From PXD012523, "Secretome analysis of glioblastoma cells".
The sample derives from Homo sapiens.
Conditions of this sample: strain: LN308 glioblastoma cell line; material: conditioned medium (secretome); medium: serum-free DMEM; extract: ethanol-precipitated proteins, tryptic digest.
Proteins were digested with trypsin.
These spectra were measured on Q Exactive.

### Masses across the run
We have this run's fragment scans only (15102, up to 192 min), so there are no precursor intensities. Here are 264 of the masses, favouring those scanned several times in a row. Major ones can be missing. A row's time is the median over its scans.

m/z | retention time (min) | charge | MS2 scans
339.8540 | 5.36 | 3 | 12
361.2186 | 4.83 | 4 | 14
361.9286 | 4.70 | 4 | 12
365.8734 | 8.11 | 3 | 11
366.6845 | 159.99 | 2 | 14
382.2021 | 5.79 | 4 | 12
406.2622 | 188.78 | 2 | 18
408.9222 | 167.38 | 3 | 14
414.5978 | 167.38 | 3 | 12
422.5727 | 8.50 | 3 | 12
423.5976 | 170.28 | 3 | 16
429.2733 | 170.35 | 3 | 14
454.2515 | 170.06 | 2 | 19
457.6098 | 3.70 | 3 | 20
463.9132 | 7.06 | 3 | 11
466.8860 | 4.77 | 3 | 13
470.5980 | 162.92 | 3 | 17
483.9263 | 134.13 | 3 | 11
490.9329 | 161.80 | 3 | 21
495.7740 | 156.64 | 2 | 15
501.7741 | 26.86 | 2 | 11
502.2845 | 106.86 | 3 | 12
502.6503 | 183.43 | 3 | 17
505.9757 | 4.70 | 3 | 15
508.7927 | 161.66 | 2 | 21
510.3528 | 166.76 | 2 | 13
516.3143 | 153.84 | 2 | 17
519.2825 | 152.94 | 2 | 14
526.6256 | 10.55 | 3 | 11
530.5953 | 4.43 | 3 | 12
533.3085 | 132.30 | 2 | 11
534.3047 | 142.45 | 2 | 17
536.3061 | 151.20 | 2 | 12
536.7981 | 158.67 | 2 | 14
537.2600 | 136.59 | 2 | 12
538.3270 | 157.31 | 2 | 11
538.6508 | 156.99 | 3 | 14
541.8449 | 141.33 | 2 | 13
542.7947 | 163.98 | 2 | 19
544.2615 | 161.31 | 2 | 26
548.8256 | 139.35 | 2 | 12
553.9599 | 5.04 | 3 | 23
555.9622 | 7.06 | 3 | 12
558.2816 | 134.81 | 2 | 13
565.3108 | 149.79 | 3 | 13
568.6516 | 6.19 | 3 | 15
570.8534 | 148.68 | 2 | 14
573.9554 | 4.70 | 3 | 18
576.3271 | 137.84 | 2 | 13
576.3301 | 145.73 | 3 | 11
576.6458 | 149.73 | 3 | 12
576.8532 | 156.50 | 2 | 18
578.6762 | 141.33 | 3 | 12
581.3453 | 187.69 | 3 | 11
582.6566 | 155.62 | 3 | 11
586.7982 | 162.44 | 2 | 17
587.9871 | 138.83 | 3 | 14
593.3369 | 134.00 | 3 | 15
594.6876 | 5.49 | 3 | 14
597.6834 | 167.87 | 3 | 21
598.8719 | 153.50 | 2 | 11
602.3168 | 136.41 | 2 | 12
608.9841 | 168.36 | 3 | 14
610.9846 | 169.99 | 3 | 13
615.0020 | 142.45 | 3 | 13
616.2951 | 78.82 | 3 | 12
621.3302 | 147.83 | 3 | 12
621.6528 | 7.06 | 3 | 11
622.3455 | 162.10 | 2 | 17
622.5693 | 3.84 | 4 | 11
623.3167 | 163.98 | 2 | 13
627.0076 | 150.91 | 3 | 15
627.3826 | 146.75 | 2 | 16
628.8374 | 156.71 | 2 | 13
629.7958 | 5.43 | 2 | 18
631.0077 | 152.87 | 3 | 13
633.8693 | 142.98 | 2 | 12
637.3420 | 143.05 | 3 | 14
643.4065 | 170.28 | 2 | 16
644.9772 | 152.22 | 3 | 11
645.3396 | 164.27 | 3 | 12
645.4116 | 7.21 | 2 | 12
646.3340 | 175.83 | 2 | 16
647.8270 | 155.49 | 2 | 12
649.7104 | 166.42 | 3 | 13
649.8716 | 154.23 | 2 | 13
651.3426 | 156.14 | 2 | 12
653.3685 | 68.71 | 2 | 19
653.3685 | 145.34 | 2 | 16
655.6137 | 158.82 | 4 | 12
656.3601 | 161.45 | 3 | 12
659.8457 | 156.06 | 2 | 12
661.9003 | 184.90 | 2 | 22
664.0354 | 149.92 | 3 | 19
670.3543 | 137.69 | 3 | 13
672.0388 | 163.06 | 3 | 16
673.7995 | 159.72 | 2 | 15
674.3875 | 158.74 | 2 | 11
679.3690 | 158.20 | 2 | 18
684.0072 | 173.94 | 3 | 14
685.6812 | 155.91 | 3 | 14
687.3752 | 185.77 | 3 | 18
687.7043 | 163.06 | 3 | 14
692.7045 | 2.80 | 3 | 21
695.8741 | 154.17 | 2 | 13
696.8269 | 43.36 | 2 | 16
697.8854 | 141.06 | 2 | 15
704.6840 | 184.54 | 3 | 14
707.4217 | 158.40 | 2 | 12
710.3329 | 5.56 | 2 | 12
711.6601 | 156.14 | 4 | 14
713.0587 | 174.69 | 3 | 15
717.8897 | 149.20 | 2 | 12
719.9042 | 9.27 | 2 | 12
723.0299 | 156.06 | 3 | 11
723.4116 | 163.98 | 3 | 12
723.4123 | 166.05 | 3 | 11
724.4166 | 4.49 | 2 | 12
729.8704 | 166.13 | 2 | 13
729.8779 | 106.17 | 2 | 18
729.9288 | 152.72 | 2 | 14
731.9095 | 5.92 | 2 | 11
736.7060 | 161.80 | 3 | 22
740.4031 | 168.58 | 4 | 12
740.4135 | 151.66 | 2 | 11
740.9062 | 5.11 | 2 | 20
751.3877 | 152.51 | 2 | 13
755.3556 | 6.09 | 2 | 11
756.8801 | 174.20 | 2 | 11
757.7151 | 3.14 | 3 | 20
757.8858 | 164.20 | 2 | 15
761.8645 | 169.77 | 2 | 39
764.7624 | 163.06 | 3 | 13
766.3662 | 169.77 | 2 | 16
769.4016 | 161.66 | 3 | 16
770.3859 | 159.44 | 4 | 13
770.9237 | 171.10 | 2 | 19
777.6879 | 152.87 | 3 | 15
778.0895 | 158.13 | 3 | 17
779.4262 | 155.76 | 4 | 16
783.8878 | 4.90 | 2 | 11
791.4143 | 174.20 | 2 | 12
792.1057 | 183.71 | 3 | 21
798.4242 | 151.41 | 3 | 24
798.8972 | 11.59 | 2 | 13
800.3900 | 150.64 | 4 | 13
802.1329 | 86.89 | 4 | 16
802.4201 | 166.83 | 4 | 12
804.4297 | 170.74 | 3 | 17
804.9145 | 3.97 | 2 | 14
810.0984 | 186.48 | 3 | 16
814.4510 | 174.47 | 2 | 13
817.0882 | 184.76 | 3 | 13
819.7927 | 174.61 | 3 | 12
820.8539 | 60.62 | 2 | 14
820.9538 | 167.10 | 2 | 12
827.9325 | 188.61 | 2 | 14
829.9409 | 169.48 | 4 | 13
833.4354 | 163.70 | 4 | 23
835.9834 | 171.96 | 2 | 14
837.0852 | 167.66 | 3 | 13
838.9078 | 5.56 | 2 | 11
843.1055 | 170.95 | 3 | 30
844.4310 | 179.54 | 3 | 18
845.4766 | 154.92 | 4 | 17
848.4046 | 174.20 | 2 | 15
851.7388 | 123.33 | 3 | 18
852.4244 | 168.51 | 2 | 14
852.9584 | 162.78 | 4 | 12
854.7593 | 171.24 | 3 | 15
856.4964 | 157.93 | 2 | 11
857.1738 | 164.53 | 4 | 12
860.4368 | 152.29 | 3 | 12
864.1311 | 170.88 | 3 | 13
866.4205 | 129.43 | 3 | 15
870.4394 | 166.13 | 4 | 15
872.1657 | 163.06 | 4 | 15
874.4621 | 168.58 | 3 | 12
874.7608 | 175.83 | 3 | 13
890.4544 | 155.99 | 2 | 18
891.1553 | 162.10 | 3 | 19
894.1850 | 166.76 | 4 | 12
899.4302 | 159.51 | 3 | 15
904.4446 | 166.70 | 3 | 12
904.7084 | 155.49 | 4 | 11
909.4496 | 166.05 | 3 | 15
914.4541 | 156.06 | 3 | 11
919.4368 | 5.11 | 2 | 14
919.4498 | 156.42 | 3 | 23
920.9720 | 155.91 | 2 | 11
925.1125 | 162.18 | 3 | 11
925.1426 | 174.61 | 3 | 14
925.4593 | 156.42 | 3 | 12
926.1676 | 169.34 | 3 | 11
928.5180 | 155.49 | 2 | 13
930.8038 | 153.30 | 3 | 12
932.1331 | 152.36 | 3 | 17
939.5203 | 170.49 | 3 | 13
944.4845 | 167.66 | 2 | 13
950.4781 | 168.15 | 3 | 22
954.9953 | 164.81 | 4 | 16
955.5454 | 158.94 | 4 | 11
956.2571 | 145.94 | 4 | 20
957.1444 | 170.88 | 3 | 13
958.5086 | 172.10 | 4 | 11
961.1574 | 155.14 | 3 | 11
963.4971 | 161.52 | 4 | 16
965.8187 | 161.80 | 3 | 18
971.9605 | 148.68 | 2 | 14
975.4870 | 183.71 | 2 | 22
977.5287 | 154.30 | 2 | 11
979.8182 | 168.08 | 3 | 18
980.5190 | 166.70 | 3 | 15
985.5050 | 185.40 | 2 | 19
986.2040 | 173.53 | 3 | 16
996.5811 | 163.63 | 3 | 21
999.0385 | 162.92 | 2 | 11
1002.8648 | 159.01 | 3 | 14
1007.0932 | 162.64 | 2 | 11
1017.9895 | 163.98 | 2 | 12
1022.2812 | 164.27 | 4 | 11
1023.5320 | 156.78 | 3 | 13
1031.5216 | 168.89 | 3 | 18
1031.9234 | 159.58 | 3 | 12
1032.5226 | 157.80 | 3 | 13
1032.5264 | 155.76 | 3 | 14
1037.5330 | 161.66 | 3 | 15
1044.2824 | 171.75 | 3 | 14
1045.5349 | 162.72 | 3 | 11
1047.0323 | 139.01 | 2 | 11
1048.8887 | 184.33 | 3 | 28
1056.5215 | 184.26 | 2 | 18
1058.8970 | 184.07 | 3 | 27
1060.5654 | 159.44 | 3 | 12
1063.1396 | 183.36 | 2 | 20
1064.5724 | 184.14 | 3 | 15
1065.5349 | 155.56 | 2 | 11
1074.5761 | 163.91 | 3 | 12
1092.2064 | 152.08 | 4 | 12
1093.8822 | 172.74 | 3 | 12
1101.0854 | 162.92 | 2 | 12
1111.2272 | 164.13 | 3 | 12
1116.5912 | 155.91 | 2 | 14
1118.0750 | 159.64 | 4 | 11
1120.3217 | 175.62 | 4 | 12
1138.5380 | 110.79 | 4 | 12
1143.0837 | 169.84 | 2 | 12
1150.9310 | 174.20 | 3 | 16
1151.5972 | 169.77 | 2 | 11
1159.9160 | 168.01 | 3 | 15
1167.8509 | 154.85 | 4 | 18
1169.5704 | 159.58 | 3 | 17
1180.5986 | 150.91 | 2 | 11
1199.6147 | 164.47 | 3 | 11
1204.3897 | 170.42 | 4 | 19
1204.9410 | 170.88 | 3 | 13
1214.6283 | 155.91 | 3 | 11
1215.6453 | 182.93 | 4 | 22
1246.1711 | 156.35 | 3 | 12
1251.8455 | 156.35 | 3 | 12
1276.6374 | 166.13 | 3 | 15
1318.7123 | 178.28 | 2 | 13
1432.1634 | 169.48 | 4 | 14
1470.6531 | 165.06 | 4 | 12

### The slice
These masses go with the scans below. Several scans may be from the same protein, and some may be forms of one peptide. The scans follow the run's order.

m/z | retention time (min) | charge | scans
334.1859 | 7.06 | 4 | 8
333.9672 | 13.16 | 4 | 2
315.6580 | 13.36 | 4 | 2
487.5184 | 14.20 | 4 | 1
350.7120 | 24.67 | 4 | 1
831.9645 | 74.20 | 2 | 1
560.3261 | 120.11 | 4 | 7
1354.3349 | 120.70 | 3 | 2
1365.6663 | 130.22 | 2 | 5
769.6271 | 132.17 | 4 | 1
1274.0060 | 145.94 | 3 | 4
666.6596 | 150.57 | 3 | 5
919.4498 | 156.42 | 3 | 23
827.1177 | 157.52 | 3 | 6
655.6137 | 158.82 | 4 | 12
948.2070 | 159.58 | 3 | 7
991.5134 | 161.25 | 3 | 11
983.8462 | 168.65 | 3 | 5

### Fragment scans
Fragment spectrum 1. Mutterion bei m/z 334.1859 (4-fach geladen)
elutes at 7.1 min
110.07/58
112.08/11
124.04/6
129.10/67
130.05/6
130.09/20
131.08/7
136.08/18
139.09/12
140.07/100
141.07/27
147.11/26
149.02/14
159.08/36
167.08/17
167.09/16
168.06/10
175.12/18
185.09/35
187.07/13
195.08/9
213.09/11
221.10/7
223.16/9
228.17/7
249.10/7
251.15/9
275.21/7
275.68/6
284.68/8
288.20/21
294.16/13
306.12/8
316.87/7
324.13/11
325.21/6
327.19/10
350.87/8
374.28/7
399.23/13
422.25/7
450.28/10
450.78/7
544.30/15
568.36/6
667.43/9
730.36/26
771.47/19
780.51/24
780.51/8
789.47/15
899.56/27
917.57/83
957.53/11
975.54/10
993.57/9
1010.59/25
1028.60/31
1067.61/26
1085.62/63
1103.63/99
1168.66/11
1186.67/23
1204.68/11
What each peak is:
y(1): 147.11
y(2): 275.21
y(3): 374.28
y(4): 568.36
y(4)^2: 284.68
y(5): 667.43
y(6): 780.51
y(7): 917.57
y(9): 1103.63
y(10): 1204.68
y(1)-18: 129.10
y(1)-17: 130.09
y(7)-17^2: 450.78
y(8)-18: 1028.60
y(9)-18: 1085.62
y(10)-18: 1186.67
b(2)-18: 213.09
internal GEH-18: 306.12
internal GEH: 324.13
internal H(cam)VK: 422.25
internal HLVH(cam): 544.30
immonium H: 110.07
Likeliest peptide: ETGEHLVH(cam)VKK
Posterior probability: 0.75

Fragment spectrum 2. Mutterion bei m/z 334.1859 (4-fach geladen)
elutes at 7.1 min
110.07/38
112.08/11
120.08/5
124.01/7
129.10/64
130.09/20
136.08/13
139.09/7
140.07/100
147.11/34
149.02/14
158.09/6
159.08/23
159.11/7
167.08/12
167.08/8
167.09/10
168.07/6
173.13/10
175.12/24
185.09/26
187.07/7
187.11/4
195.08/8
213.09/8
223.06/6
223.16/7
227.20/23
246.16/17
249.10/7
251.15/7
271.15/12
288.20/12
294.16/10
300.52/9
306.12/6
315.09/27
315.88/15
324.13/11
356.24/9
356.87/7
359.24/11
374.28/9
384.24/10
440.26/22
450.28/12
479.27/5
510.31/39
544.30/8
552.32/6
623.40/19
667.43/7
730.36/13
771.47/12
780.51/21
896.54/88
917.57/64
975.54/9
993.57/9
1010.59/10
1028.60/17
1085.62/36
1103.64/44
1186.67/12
What each peak is:
y(1): 147.11
y(3): 374.28
y(5): 667.43
y(6): 780.51
y(7): 917.57
y(9): 1103.64
y(9)^2: 552.32
y(1)-18: 129.10
y(1)-17: 130.09
y(8)-18: 1028.60
y(9)-18: 1085.62
y(10)-18: 1186.67
b(2)-18: 213.09
internal GEH-18: 306.12
internal GEH: 324.13
internal EHLV: 479.27
internal HLVH(cam): 544.30
immonium H: 110.07
Likeliest peptide: ETGEHLVH(cam)VKK
Posterior probability: 0.70

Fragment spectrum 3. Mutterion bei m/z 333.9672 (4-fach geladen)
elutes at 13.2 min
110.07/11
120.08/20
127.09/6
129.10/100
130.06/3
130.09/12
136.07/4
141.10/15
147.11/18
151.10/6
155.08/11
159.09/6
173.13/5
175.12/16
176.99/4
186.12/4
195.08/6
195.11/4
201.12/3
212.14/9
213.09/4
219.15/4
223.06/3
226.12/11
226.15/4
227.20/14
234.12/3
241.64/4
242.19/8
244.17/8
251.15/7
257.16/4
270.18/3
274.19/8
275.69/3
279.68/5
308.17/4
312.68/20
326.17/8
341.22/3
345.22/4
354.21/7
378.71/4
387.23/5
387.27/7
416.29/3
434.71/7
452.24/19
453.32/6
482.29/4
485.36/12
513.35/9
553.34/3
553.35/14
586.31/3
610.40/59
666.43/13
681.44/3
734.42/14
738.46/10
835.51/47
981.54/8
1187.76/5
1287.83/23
What each peak is:
y(1): 147.11
y(2): 244.17
y(4): 513.35
y(5): 610.40
y(6): 681.44
y(6)^2: 341.22
y(7): 738.46
y(8): 835.51
b(2): 257.16
y(1)-18: 129.10
y(1)-17: 130.09
y(2)-18: 226.15
y(11)-17: 1187.76
b(2)-18^2: 120.08
internal PGA: 226.12
internal KPGA: 354.21
Likeliest peptide: (cam)-AKLKPGAPLRPK
Posterior probability: 0.70

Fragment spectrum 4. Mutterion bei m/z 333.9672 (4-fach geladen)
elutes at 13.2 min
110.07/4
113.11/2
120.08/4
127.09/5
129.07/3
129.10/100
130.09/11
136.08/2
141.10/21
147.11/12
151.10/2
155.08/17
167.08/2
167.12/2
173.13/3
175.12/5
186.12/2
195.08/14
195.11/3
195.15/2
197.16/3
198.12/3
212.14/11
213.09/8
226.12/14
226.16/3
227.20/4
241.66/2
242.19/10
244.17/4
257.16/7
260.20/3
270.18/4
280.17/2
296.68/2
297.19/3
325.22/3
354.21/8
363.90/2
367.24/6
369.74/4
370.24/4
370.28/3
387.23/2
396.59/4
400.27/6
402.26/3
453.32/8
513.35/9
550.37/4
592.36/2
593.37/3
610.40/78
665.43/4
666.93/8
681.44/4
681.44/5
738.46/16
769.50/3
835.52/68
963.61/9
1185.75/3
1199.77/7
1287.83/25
What each peak is:
y(1): 147.11
y(2): 244.17
y(3): 400.27
y(4): 513.35
y(5): 610.40
y(6): 681.44
y(7): 738.46
y(7)^2: 369.74
y(8): 835.52
y(9): 963.61
y(9)^4: 241.66
b(1): 129.07
b(2): 257.16
b(3): 370.24
b(10)^3: 363.90
y(1)-18: 129.10
y(1)-17: 130.09
y(2)-18: 226.16
y(5)-17: 593.37
y(5)-17^2: 297.19
b(2)-18^2: 120.08
p^2: 666.93
internal PG-28: 127.09
internal PG: 155.08
internal PGA: 226.12
internal KL: 242.19
internal KPGA: 354.21
internal PLR: 367.24
internal KLK: 370.28
internal PGAPLR: 592.36
Likeliest peptide: (cam)-AKLKPGAPLRPK
Posterior probability: 0.85

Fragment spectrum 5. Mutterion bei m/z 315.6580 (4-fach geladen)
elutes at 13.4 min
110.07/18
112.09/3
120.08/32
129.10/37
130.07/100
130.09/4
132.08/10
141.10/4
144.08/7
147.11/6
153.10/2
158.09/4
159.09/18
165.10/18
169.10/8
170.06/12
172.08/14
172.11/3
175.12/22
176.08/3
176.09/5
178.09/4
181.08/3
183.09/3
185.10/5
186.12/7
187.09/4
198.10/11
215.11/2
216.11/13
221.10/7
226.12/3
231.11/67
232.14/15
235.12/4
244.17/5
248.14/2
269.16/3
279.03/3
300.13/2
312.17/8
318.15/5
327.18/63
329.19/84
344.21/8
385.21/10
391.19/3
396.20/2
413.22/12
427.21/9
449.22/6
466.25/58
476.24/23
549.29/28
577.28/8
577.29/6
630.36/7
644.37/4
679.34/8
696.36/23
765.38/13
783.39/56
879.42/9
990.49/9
What each peak is:
y(1): 175.12
y(2): 232.14
y(3): 329.19
y(3)^2: 165.10
y(4): 466.25
b(2): 186.12
y(1)-17: 158.09
y(2)-17: 215.11
y(3)-17: 312.17
y(4)-17: 449.22
b(2)-17: 169.10
b(3)-17^2: 178.09
a(3): 344.21
immonium H: 110.07
immonium R-17: 112.09
immonium F: 120.08
immonium W: 159.09
Likeliest peptide: KGWSFM(cam)HPGR
Posterior probability: 0.40
Also possible: (cam)-KGWSFMHPGR, 0.15

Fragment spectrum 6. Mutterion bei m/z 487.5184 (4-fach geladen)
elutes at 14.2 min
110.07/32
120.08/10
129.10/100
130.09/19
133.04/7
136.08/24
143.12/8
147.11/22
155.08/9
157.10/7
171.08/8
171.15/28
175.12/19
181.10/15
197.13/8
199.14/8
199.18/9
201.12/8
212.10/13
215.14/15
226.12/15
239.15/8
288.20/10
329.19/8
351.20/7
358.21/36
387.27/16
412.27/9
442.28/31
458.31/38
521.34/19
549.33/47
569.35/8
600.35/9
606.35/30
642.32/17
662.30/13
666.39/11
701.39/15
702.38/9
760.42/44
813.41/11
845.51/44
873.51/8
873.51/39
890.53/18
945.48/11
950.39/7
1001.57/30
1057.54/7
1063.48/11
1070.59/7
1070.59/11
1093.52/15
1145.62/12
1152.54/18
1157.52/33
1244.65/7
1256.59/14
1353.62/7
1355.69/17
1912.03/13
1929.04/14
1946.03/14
What each peak is:
y(1): 147.11
y(3): 358.21
y(5): 600.35
y(6): 701.39
y(6)^2: 351.20
b(1): 157.10
b(3): 412.27
b(4): 549.33
b(5): 606.35
b(7): 760.42
b(8): 873.51
b(9): 1001.57
b(11): 1145.62
y(1)-17: 130.09
b(10)-18: 1070.59
a(1): 129.10
a(8): 845.51
internal GPG: 212.10
immonium H: 110.07
Likeliest peptide: (cam)-VRVHGPGIQSGTTNKPNK
Posterior probability: 0.85

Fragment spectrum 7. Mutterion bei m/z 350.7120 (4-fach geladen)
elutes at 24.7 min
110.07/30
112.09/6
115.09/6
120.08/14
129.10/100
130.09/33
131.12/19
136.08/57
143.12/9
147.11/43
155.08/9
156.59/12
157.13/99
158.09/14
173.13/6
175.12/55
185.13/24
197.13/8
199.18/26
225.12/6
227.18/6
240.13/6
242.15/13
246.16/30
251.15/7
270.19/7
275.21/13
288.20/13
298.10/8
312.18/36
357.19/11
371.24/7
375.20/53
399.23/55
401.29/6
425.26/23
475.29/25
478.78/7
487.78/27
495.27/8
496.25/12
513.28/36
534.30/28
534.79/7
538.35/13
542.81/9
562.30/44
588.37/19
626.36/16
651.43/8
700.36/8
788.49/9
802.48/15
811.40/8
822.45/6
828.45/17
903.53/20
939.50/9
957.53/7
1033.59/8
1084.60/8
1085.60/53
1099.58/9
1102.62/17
What each peak is:
y(1): 147.11
y(2): 275.21
y(6): 802.48
y(7): 903.53
y(8)^2: 487.78
y(9): 1102.62
b(2): 185.13
y(1)-18: 129.10
y(1)-17: 130.09
y(8)-17: 957.53
y(8)-18^2: 478.78
y(9)-18: 1084.60
y(9)-17: 1085.60
y(9)-18^2: 542.81
a(2): 157.13
internal TLR: 371.24
internal LRE: 399.23
immonium R-17: 112.09
Likeliest peptide: AILQATLREEKK
Posterior probability: 0.99

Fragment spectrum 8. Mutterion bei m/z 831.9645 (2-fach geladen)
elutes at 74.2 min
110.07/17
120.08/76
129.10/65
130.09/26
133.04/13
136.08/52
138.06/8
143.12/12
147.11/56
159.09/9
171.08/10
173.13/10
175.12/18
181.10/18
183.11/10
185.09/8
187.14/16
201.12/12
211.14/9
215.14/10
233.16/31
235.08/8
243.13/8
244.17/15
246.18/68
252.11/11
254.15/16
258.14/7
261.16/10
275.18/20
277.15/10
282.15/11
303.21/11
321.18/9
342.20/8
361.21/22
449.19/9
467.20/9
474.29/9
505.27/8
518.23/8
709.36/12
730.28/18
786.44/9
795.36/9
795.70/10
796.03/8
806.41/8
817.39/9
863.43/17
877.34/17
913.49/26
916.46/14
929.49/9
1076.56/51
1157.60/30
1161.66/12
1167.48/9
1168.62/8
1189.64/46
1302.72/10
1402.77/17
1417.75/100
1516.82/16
What each peak is:
y(1): 147.11
y(2): 246.18
y(3): 361.21
y(4): 474.29
y(12): 1402.77
b(2): 261.16
b(8): 913.49
b(9): 1076.56
b(10): 1189.64
b(11): 1302.72
b(12): 1417.75
b(13): 1516.82
y(1)-18: 129.10
y(1)-17: 130.09
a(2): 233.16
internal IP: 211.14
internal YL: 277.15
internal LID: 342.20
internal YLID: 505.27
immonium F: 120.08
immonium Y: 136.08
Likeliest peptide: FIPRENGVYLIDVK
Posterior probability: 0.99

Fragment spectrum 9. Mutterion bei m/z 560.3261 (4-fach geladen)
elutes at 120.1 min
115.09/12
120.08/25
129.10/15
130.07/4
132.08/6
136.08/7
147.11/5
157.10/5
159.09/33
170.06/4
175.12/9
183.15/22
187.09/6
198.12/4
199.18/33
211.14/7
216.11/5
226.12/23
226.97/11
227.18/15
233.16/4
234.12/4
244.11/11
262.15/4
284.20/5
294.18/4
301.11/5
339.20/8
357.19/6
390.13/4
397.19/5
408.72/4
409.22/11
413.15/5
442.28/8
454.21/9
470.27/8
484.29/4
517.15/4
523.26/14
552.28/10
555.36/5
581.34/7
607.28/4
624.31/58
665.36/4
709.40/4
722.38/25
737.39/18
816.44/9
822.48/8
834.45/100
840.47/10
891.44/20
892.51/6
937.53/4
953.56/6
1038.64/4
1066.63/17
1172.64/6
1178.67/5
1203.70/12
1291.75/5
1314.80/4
What each peak is:
y(1): 175.12
y(2): 262.15
y(3): 409.22
y(4): 523.26
y(5): 624.31
y(6): 737.39
y(7): 834.45
y(10): 1172.64
b(2): 227.18
b(3): 284.20
b(4): 470.27
b(8): 953.56
b(9): 1066.63
b(11): 1291.75
y(5)-17: 607.28
y(7)-18: 816.44
y(7)-18^2: 408.72
a(2): 199.18
a(4): 442.28
a(9): 1038.64
internal LP-28: 183.15
internal PQ-28: 198.12
internal LP: 211.14
internal GW-28: 216.11
internal PQ: 226.12
internal GW: 244.11
internal LPQ: 339.20
internal LGW: 357.19
internal IQNK: 484.29
immonium F: 120.08
immonium W: 159.09
Likeliest peptide: LLGWIQNKLPQLPITNFSR
Posterior probability: 0.99

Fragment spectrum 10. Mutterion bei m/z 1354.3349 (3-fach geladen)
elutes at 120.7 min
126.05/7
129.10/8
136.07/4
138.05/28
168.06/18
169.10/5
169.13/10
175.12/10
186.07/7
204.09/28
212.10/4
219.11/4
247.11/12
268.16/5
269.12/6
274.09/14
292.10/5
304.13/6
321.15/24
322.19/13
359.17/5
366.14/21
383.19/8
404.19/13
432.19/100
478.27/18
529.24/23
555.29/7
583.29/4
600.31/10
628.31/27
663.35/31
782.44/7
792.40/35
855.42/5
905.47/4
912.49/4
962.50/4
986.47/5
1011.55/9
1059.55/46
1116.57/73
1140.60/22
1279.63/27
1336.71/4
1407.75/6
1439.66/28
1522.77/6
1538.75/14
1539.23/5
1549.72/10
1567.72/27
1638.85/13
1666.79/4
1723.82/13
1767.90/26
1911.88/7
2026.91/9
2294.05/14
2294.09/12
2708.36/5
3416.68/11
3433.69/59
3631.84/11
What each peak is:
y(1): 175.12
y(2): 322.19
y(4): 478.27
y(6): 663.35
y(7): 792.40
y(8): 905.47
y(9): 962.50
y(10): 1059.55
y(11): 1116.57
y(12): 1279.63
y(13): 1439.66
y(14): 1567.72
y(15): 1666.79
y(16): 1723.82
y(18): 1911.88
y(19): 2026.91
y(22): 2294.09
y(32): 3433.69
b(2): 247.11
b(3): 304.13
b(4): 432.19
b(5): 529.24
b(6): 628.31
b(9): 986.47
b(15): 1638.85
b(16): 1767.90
y(14)-18: 1549.72
a(2): 219.11
a(4): 404.19
a(6): 600.31
internal PA: 169.10
internal PN: 212.10
internal PAV: 268.16
internal PNF: 359.17
internal PAVD: 383.19
internal PVPNF: 555.29
immonium Y: 136.07
Likeliest peptide: (+26)-YGGQPVPNFPSKLQVEPAVDTSGVQC(cam)YGPGIEGQGVFR
Posterior probability: 0.90

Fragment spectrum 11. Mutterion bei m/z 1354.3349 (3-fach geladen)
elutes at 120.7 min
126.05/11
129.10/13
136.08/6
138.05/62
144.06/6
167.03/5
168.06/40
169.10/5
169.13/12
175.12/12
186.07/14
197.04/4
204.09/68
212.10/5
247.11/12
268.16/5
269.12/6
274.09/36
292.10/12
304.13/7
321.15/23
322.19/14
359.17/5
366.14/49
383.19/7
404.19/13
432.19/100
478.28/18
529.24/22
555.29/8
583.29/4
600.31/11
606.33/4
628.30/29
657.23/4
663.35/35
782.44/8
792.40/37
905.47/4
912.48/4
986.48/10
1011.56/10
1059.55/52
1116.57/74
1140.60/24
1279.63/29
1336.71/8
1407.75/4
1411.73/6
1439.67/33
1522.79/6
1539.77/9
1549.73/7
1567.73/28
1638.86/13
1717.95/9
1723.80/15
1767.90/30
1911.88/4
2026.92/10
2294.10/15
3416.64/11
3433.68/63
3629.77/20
The same precursor as scan 10 and at about the same time. Shared peaks include scan 10's y(12), y(13), y(14), y(16), y(18), y(19), y(22) and y(32).
What each peak is:
y(1): 175.12
y(2): 322.19
y(4): 478.28
y(5): 606.33
y(6): 663.35
y(7): 792.40
y(8): 905.47
y(10): 1059.55
y(11): 1116.57
y(12): 1279.63
y(13): 1439.67
y(14): 1567.73
y(16): 1723.80
y(18): 1911.88
y(19): 2026.92
y(22): 2294.10
y(32): 3433.68
y(34): 3629.77
b(2): 247.11
b(3): 304.13
b(4): 432.19
b(5): 529.24
b(6): 628.30
b(9): 986.48
b(13): 1411.73
b(14): 1539.77
b(15): 1638.86
b(16): 1767.90
y(14)-18: 1549.73
y(32)-17: 3416.64
a(4): 404.19
a(6): 600.31
internal PA: 169.10
internal PN: 212.10
internal PAV: 268.16
internal PNF: 359.17
internal PAVD: 383.19
internal PVPNF: 555.29
immonium Y: 136.08
Likeliest peptide: (+26)-YGGQPVPNFPSKLQVEPAVDTSGVQC(cam)YGPGIEGQGVFR
Posterior probability: 0.90

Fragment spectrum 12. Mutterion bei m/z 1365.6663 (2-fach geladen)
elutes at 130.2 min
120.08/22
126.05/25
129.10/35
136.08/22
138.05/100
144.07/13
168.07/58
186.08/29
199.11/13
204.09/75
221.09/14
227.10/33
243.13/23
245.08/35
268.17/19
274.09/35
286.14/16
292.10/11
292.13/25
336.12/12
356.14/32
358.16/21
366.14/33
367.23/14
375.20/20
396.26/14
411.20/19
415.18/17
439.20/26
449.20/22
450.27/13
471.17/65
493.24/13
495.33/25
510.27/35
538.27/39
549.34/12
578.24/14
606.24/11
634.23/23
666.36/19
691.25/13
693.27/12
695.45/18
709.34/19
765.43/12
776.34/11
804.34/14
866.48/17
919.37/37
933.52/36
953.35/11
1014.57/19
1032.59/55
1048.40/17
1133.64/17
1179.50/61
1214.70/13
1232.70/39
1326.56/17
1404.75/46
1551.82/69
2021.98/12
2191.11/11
What each peak is:
y(6): 709.34
y(10): 1179.50
y(11): 1326.56
b(2): 221.09
b(3): 292.13
b(4): 439.20
b(5): 538.27
b(6): 666.36
b(9): 933.52
b(10): 1032.59
b(11): 1133.64
b(12): 1232.70
b(14): 1404.75
b(15): 1551.82
b(19): 2021.98
y(2)-18: 243.13
y(3)-18: 358.16
b(12)-18: 1214.70
a(4): 411.20
a(5): 510.27
internal PAV: 268.17
internal GLD: 286.14
internal DYG: 336.12
internal PEE: 356.14
internal PAVV: 367.23
internal GAFV: 375.20
internal VKPA: 396.26
internal GLDE: 415.18
internal DYGL: 449.20
internal PEED: 471.17
internal PEEDY: 634.23
immonium F: 120.08
immonium Y: 136.08
Likeliest peptide: YGAFVKPAVVTVGDFPEEDYGLDEI
Posterior probability: 0.99

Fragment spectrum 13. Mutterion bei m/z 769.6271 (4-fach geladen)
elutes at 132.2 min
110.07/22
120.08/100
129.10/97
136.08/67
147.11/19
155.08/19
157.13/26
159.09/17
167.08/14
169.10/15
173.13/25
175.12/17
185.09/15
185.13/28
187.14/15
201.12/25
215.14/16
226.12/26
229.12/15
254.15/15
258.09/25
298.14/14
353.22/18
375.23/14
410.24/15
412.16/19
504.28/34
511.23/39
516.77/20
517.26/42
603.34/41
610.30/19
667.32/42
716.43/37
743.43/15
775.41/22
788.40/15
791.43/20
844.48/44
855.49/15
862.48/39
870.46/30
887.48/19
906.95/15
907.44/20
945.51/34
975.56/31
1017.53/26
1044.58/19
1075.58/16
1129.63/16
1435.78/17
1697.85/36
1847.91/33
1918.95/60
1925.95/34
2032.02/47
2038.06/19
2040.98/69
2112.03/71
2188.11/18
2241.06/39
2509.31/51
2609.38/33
What each peak is:
y(1): 147.11
y(14): 1697.85
y(15)^2: 906.95
y(16): 1925.95
y(17): 2040.98
y(18): 2112.03
y(19): 2241.06
b(2): 258.09
b(4): 412.16
b(5): 511.23
b(6): 610.30
b(7): 667.32
y(1)-18: 129.10
internal APG: 226.12
internal PGV: 254.15
internal PAE: 298.14
internal PGVV: 353.22
internal PGVVG: 410.24
immonium F: 120.08
Likeliest peptide: (+26)-C(cam)APGVVGPAEADIDFDIIRNDNDTFTVK
Posterior probability: 0.40

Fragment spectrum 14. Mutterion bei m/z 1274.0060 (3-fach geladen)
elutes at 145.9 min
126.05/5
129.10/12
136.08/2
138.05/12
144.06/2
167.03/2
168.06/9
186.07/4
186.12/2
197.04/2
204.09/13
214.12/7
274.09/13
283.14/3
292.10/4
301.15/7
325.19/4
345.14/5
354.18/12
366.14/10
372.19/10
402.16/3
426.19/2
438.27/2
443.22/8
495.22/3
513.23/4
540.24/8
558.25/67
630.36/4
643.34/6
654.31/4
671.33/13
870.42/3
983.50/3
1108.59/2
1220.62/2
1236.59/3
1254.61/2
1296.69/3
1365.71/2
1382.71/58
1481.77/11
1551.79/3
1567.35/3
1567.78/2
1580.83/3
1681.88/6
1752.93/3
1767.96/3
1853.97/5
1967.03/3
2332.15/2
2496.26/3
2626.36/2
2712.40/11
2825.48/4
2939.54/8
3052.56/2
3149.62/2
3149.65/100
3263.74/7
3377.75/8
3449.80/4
What each peak is:
y(5): 630.36
y(12): 1382.71
y(13): 1481.77
y(14): 1580.83
y(15): 1681.88
y(16): 1752.93
y(25): 2712.40
y(26): 2825.48
y(27): 2939.54
y(29): 3149.65
y(31): 3377.75
b(2): 214.12
b(3): 301.15
b(4): 372.19
b(5): 443.22
b(6): 558.25
b(7): 671.33
b(11): 1108.59
b(19): 1967.03
b(3)-18: 283.14
b(4)-18: 354.18
b(6)-18: 540.24
a(1): 129.10
a(2): 186.12
a(7): 643.34
internal PIN: 325.19
internal SAAD: 345.14
internal IPIN: 438.27
Likeliest peptide: (cam)-VGSAADIPINISETDLSLLTATVVPPSGREEPC(cam)LLK
Posterior probability: 0.60

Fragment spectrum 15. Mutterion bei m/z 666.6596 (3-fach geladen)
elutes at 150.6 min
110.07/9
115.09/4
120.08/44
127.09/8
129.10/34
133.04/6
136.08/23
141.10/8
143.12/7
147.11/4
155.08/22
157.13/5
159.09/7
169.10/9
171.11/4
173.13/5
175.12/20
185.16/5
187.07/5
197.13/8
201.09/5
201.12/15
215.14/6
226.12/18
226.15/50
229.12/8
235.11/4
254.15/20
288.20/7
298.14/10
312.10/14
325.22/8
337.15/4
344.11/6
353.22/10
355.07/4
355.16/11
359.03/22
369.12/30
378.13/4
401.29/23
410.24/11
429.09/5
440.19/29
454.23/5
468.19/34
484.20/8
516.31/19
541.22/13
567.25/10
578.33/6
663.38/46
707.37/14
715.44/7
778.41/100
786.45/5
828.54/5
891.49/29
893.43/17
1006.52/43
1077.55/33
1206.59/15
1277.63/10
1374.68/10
What each peak is:
y(1): 175.12
y(2): 288.20
y(3): 401.29
y(4): 516.31
y(5): 663.38
y(6): 778.41
y(7): 891.49
y(8): 1006.52
y(9): 1077.55
y(10): 1206.59
y(11): 1277.63
y(12): 1374.68
b(3): 312.10
b(4): 369.12
b(5): 468.19
a(5): 440.19
internal PG-28: 127.09
internal AP-28: 141.10
internal PG: 155.08
internal AP: 169.10
internal AD: 187.07
internal AE: 201.09
internal DI-28: 201.12
internal APG: 226.12
internal DI: 229.12
internal PGV: 254.15
internal PAE: 298.14
internal PGVV: 353.22
internal GPAE: 355.16
internal DFD: 378.13
internal PGVVG: 410.24
internal PAEAD: 484.20
immonium F: 120.08
Likeliest peptide: C(pyrocam)APGVVGPAEADIDFDIIR
Posterior probability: 0.70

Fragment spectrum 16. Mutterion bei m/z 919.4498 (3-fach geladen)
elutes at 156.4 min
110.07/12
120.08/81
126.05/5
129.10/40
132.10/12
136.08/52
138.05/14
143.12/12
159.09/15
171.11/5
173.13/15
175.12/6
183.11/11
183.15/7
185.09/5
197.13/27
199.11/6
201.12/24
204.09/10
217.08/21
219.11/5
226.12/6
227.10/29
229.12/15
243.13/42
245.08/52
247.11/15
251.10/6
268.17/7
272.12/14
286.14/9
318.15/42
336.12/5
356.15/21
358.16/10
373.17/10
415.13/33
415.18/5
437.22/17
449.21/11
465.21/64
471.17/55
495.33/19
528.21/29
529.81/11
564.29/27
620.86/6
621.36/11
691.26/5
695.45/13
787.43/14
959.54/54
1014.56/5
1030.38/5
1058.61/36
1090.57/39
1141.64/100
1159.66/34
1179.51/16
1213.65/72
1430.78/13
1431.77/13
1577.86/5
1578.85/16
What each peak is:
y(1): 132.10
y(10): 1179.51
b(2): 247.11
b(3): 318.15
b(4): 465.21
b(5): 564.29
b(9): 959.54
b(10): 1058.61
b(10)^2: 529.81
b(11): 1159.66
b(14): 1430.78
b(15): 1577.86
y(2)-18: 243.13
y(3)-18: 358.16
b(11)-18: 1141.64
b(12)-18^2: 620.86
b(12)-17^2: 621.36
a(2): 219.11
a(4): 437.22
internal AV-28: 143.12
internal AV: 171.11
internal VT-28: 173.13
internal VT-18: 183.11
internal PE-28: 199.11
internal VT: 201.12
internal ED-28: 217.08
internal PE: 227.10
internal LD: 229.12
internal ED: 245.08
internal PAV: 268.17
internal VGD: 272.12
internal GLD: 286.14
internal DYG: 336.12
internal PEE: 356.15
internal TVGD: 373.17
internal GLDE: 415.18
internal DYGL: 449.21
internal PEED: 471.17
internal PEEDYG: 691.26
immonium F: 120.08
immonium Y: 136.08
b(14) 13C: 1431.77
Likeliest peptide: (+26)-YGAFVKPAVVTVGDFPEEDYGLDEI
Posterior probability: 0.40

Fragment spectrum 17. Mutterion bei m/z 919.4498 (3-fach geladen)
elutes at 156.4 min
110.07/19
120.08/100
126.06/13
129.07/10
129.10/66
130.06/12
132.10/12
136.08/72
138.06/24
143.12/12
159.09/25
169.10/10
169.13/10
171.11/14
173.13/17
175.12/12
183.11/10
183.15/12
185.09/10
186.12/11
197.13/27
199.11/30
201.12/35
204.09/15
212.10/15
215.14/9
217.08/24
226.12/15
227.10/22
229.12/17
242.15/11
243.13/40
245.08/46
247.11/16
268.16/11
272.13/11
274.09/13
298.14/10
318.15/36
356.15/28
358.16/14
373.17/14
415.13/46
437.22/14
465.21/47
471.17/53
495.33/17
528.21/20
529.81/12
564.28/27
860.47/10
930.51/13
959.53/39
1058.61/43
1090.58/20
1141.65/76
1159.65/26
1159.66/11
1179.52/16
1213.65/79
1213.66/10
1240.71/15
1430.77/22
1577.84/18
What each peak is:
y(1): 132.10
y(10): 1179.52
b(2): 247.11
b(3): 318.15
b(4): 465.21
b(5): 564.28
b(8): 860.47
b(9): 959.53
b(10): 1058.61
b(10)^2: 529.81
b(11): 1159.65
b(14): 1430.77
b(15): 1577.84
y(2)-18: 243.13
y(3)-18: 358.16
b(11)-18: 1141.65
b(12)-18: 1240.71
a(4): 437.22
internal GA: 129.07
internal AV-28: 143.12
internal PA: 169.10
internal AV: 171.11
internal VT-28: 173.13
internal VT-18: 183.11
internal PE-28: 199.11
internal VT: 201.12
internal ED-28: 217.08
internal PE: 227.10
internal LD: 229.12
internal ED: 245.08
internal PAV: 268.16
internal VGD: 272.13
internal PEE: 356.15
internal TVGD: 373.17
internal PEED: 471.17
immonium F: 120.08
immonium Y: 136.08
Likeliest peptide: (+26)-YGAFVKPAVVTVGDFPEEDYGLDEI
Posterior probability: 0.40

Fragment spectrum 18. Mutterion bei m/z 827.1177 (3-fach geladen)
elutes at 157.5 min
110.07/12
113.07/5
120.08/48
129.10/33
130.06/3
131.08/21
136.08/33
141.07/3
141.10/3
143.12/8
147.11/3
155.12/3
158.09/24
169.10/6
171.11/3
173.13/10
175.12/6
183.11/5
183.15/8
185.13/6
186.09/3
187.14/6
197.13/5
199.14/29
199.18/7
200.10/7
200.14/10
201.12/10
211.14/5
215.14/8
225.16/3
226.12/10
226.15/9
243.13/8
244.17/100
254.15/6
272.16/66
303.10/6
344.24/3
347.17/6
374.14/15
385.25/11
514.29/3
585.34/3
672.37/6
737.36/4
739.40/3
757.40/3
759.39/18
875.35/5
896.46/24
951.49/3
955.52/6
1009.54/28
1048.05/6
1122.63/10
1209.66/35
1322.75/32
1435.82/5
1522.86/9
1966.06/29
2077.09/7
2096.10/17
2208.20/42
What each peak is:
y(1): 175.12
y(5): 585.34
y(6): 672.37
y(7): 759.39
y(8): 896.46
y(9): 1009.54
y(10): 1122.63
y(11): 1209.66
y(12): 1322.75
y(13): 1435.82
y(14): 1522.86
y(19): 1966.06
y(20)^2: 1048.05
b(2): 272.16
b(3): 385.25
b(4): 514.29
b(21): 2208.20
y(1)-17: 158.09
y(20)-18: 2077.09
b(2)-18: 254.15
a(1): 131.08
a(2): 244.17
internal GL-28: 143.12
internal GL: 171.11
internal SI-28: 173.13
internal SI-18: 183.11
internal LA: 185.13
internal SI: 201.12
internal LE-28: 215.14
internal LE: 243.13
immonium H: 110.07
Likeliest peptide: (cam)-TLLEGSGLESIISIIHSSLAEPR
Posterior probability: 0.70

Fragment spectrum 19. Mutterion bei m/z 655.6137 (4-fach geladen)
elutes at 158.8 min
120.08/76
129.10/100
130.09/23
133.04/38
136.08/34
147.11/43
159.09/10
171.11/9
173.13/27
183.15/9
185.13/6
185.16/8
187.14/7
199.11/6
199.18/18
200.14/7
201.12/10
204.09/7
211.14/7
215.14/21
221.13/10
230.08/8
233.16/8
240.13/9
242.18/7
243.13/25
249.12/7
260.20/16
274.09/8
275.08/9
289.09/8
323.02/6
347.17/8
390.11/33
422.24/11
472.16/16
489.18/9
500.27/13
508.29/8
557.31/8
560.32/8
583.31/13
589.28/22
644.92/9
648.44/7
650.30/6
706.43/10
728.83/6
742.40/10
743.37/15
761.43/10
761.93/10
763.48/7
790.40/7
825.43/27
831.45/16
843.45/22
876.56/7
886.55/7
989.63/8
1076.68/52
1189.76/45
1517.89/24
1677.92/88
What each peak is:
y(1): 147.11
y(2): 260.20
y(3)^2: 187.14
y(5): 648.44
y(6): 763.48
y(7): 876.56
y(8): 989.63
y(9): 1076.68
y(10): 1189.76
y(11)^2: 644.92
y(13): 1517.89
y(14): 1677.92
b(2): 243.13
b(4): 500.27
b(6): 742.40
b(7): 843.45
y(1)-18: 129.10
y(1)-17: 130.09
y(2)-18: 242.18
b(7)-18: 825.43
a(2): 215.14
internal TV-28: 173.13
internal TV: 201.12
internal ND: 230.08
internal C(cam)N: 275.08
internal C(cam)ND: 390.11
internal VC(cam)ND: 489.18
immonium F: 120.08
immonium C(cam): 133.04
Likeliest peptide: IEKELETVC(cam)NDVLSLLDKFLIK
Posterior probability: 0.99

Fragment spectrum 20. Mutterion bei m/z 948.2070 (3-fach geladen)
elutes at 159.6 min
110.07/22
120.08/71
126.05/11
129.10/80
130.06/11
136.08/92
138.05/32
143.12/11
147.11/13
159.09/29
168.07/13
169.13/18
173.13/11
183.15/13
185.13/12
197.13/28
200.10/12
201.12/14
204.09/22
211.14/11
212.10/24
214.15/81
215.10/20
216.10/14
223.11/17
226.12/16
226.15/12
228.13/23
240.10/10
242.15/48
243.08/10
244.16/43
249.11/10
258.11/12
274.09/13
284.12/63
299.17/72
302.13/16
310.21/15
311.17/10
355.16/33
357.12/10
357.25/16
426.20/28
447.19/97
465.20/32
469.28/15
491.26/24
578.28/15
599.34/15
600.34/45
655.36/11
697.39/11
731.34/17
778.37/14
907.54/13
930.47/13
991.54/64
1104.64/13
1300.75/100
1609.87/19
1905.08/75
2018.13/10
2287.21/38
What each peak is:
y(1): 147.11
y(2): 244.16
y(3): 357.25
y(8): 907.54
y(17): 1905.08
b(2): 242.15
b(3): 299.17
b(5): 469.28
b(7): 697.39
y(1)-18: 129.10
y(2)-18: 226.15
a(2): 214.15
internal GLG: 228.13
internal LPV: 310.21
immonium H: 110.07
immonium F: 120.08
Likeliest peptide: (cam)-ALGLGVEQLPVVFEDVVLHQATILPK
Posterior probability: 0.40

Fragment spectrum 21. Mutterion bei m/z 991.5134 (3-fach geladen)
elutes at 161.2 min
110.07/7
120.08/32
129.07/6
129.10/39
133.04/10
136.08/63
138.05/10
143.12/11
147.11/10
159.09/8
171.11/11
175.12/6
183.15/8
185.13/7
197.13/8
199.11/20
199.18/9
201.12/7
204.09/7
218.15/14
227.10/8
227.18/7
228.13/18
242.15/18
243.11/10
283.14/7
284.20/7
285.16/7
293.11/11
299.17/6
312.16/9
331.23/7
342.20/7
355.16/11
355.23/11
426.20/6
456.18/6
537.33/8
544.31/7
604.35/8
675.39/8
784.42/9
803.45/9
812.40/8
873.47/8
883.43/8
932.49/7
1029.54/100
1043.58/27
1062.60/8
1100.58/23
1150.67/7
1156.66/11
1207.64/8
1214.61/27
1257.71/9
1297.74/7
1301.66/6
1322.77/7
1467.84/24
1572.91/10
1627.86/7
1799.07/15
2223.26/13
What each peak is:
y(1): 147.11
y(2): 218.15
y(3): 331.23
y(5): 604.35
y(6): 675.39
y(7): 803.45
y(8): 932.49
y(9): 1029.54
y(10): 1100.58
y(11): 1214.61
b(2): 171.11
b(3): 284.20
b(4): 355.23
b(10): 1062.60
y(1)-18: 129.10
y(2)-17: 201.12
a(2): 143.12
internal LA: 185.13
internal PE-28: 199.11
internal LL-28: 199.18
internal PE: 227.10
internal LL: 227.18
internal LN: 228.13
internal IQ: 242.15
internal QN: 243.11
internal YE: 293.11
internal ALN: 299.17
internal PEQ: 355.16
internal APEQ: 426.20
internal YYE: 456.18
immonium F: 120.08
immonium C(cam): 133.04
immonium Y: 136.08
Likeliest peptide: LGLALNFSVFYYEIQNAPEQAC(cam)LLAK
Posterior probability: 0.99

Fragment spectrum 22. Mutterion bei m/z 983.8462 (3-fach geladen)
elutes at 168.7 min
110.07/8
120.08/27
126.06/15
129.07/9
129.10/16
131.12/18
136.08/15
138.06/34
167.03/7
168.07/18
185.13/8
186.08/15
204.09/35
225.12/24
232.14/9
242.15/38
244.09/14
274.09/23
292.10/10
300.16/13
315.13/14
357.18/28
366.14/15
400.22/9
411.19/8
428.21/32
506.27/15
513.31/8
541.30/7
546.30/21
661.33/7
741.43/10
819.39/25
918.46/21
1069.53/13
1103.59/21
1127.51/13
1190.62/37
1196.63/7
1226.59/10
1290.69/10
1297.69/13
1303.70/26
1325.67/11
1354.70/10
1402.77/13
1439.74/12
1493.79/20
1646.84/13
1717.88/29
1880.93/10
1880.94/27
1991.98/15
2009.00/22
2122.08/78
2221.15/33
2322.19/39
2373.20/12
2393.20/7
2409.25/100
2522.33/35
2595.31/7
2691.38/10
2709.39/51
What each peak is:
y(2): 232.14
y(5): 546.30
y(6): 661.33
y(8): 819.39
y(9): 918.46
y(11): 1103.59
y(12): 1190.62
y(14): 1402.77
y(17): 1717.88
y(18): 1880.93
y(19): 2009.00
y(20): 2122.08
y(21): 2221.15
y(22): 2322.19
y(23): 2409.25
y(24): 2522.33
y(26)^2: 1354.70
b(2): 242.15
b(3): 357.18
b(4): 428.21
b(5): 541.30
b(12): 1303.70
b(15): 1646.84
y(19)-17: 1991.98
y(26)-17: 2691.38
b(2)-17: 225.12
b(4)-17: 411.19
a(4): 400.22
a(5): 513.31
internal AL: 185.13
internal QD: 244.09
internal DAL: 300.16
internal QDA: 315.13
immonium Y: 136.08
Likeliest peptide: IQDALSTVLQYAEDVLSGKVSADNTVGR
Posterior probability: 0.99

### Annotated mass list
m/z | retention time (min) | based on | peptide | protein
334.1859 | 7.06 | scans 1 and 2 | ETGEHLVH(cam)VKK (uncertain) | FLNA, if the peptide is right
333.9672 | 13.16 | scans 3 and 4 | (cam)-AKLKPGAPLRPK | FLNA
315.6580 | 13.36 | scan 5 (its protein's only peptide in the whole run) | KGWSFM(cam)HPGR (only a guess) | PLOD2, if the peptide is right (rests on one peptide)
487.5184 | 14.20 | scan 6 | (cam)-VRVHGPGIQSGTTNKPNK | FLNA
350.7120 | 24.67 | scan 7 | AILQATLREEKK | AIMP1
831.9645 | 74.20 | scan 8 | FIPRENGVYLIDVK | FLNA
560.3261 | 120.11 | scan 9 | LLGWIQNKLPQLPITNFSR | FLNA
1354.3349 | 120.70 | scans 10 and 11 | (+26)-YGGQPVPNFPSKLQVEPAVDTSGVQC(cam)YGPGIEGQGVFR | FLNA
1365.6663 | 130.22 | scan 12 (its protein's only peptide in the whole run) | YGAFVKPAVVTVGDFPEEDYGLDEI | TBCB (rests on one peptide)
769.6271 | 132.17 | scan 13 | (+26)-C(cam)APGVVGPAEADIDFDIIRNDNDTFTVK (only a guess) | FLNA, if the peptide is right
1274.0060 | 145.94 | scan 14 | (cam)-VGSAADIPINISETDLSLLTATVVPPSGREEPC(cam)LLK (uncertain) | FLNA, if the peptide is right
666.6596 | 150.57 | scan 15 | C(pyrocam)APGVVGPAEADIDFDIIR (uncertain) | FLNA, if the peptide is right
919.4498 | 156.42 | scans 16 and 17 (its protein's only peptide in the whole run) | (+26)-YGAFVKPAVVTVGDFPEEDYGLDEI (only a guess) | TBCB, if the peptide is right (rests on one peptide)
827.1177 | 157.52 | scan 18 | (cam)-TLLEGSGLESIISIIHSSLAEPR (uncertain) | FASN, if the peptide is right
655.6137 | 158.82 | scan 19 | IEKELETVC(cam)NDVLSLLDKFLIK | YWHAH
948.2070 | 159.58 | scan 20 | (cam)-ALGLGVEQLPVVFEDVVLHQATILPK (only a guess) | FASN, if the peptide is right
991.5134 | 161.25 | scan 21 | LGLALNFSVFYYEIQNAPEQAC(cam)LLAK | YWHAH
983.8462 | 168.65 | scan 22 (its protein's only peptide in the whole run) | IQDALSTVLQYAEDVLSGKVSADNTVGR | EIF3F (rests on one peptide)

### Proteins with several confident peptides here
- Scans 4, 6, 8, 9, 10 and 11: 5 peptides of Filamin-A (FLNA, P21333). These scans cover residues 172-190, 267-278, 1235-1272, 1358-1375 and 2392-2405 of its 2647 residues. Scans 1, 2, 3, 13, 14 and 15 may belong here too.
- Scans 19 and 21: 2 peptides of 14-3-3 protein eta (YWHAH, Q04917). These scans cover residues 89-110 and 173-198 of its 246 residues.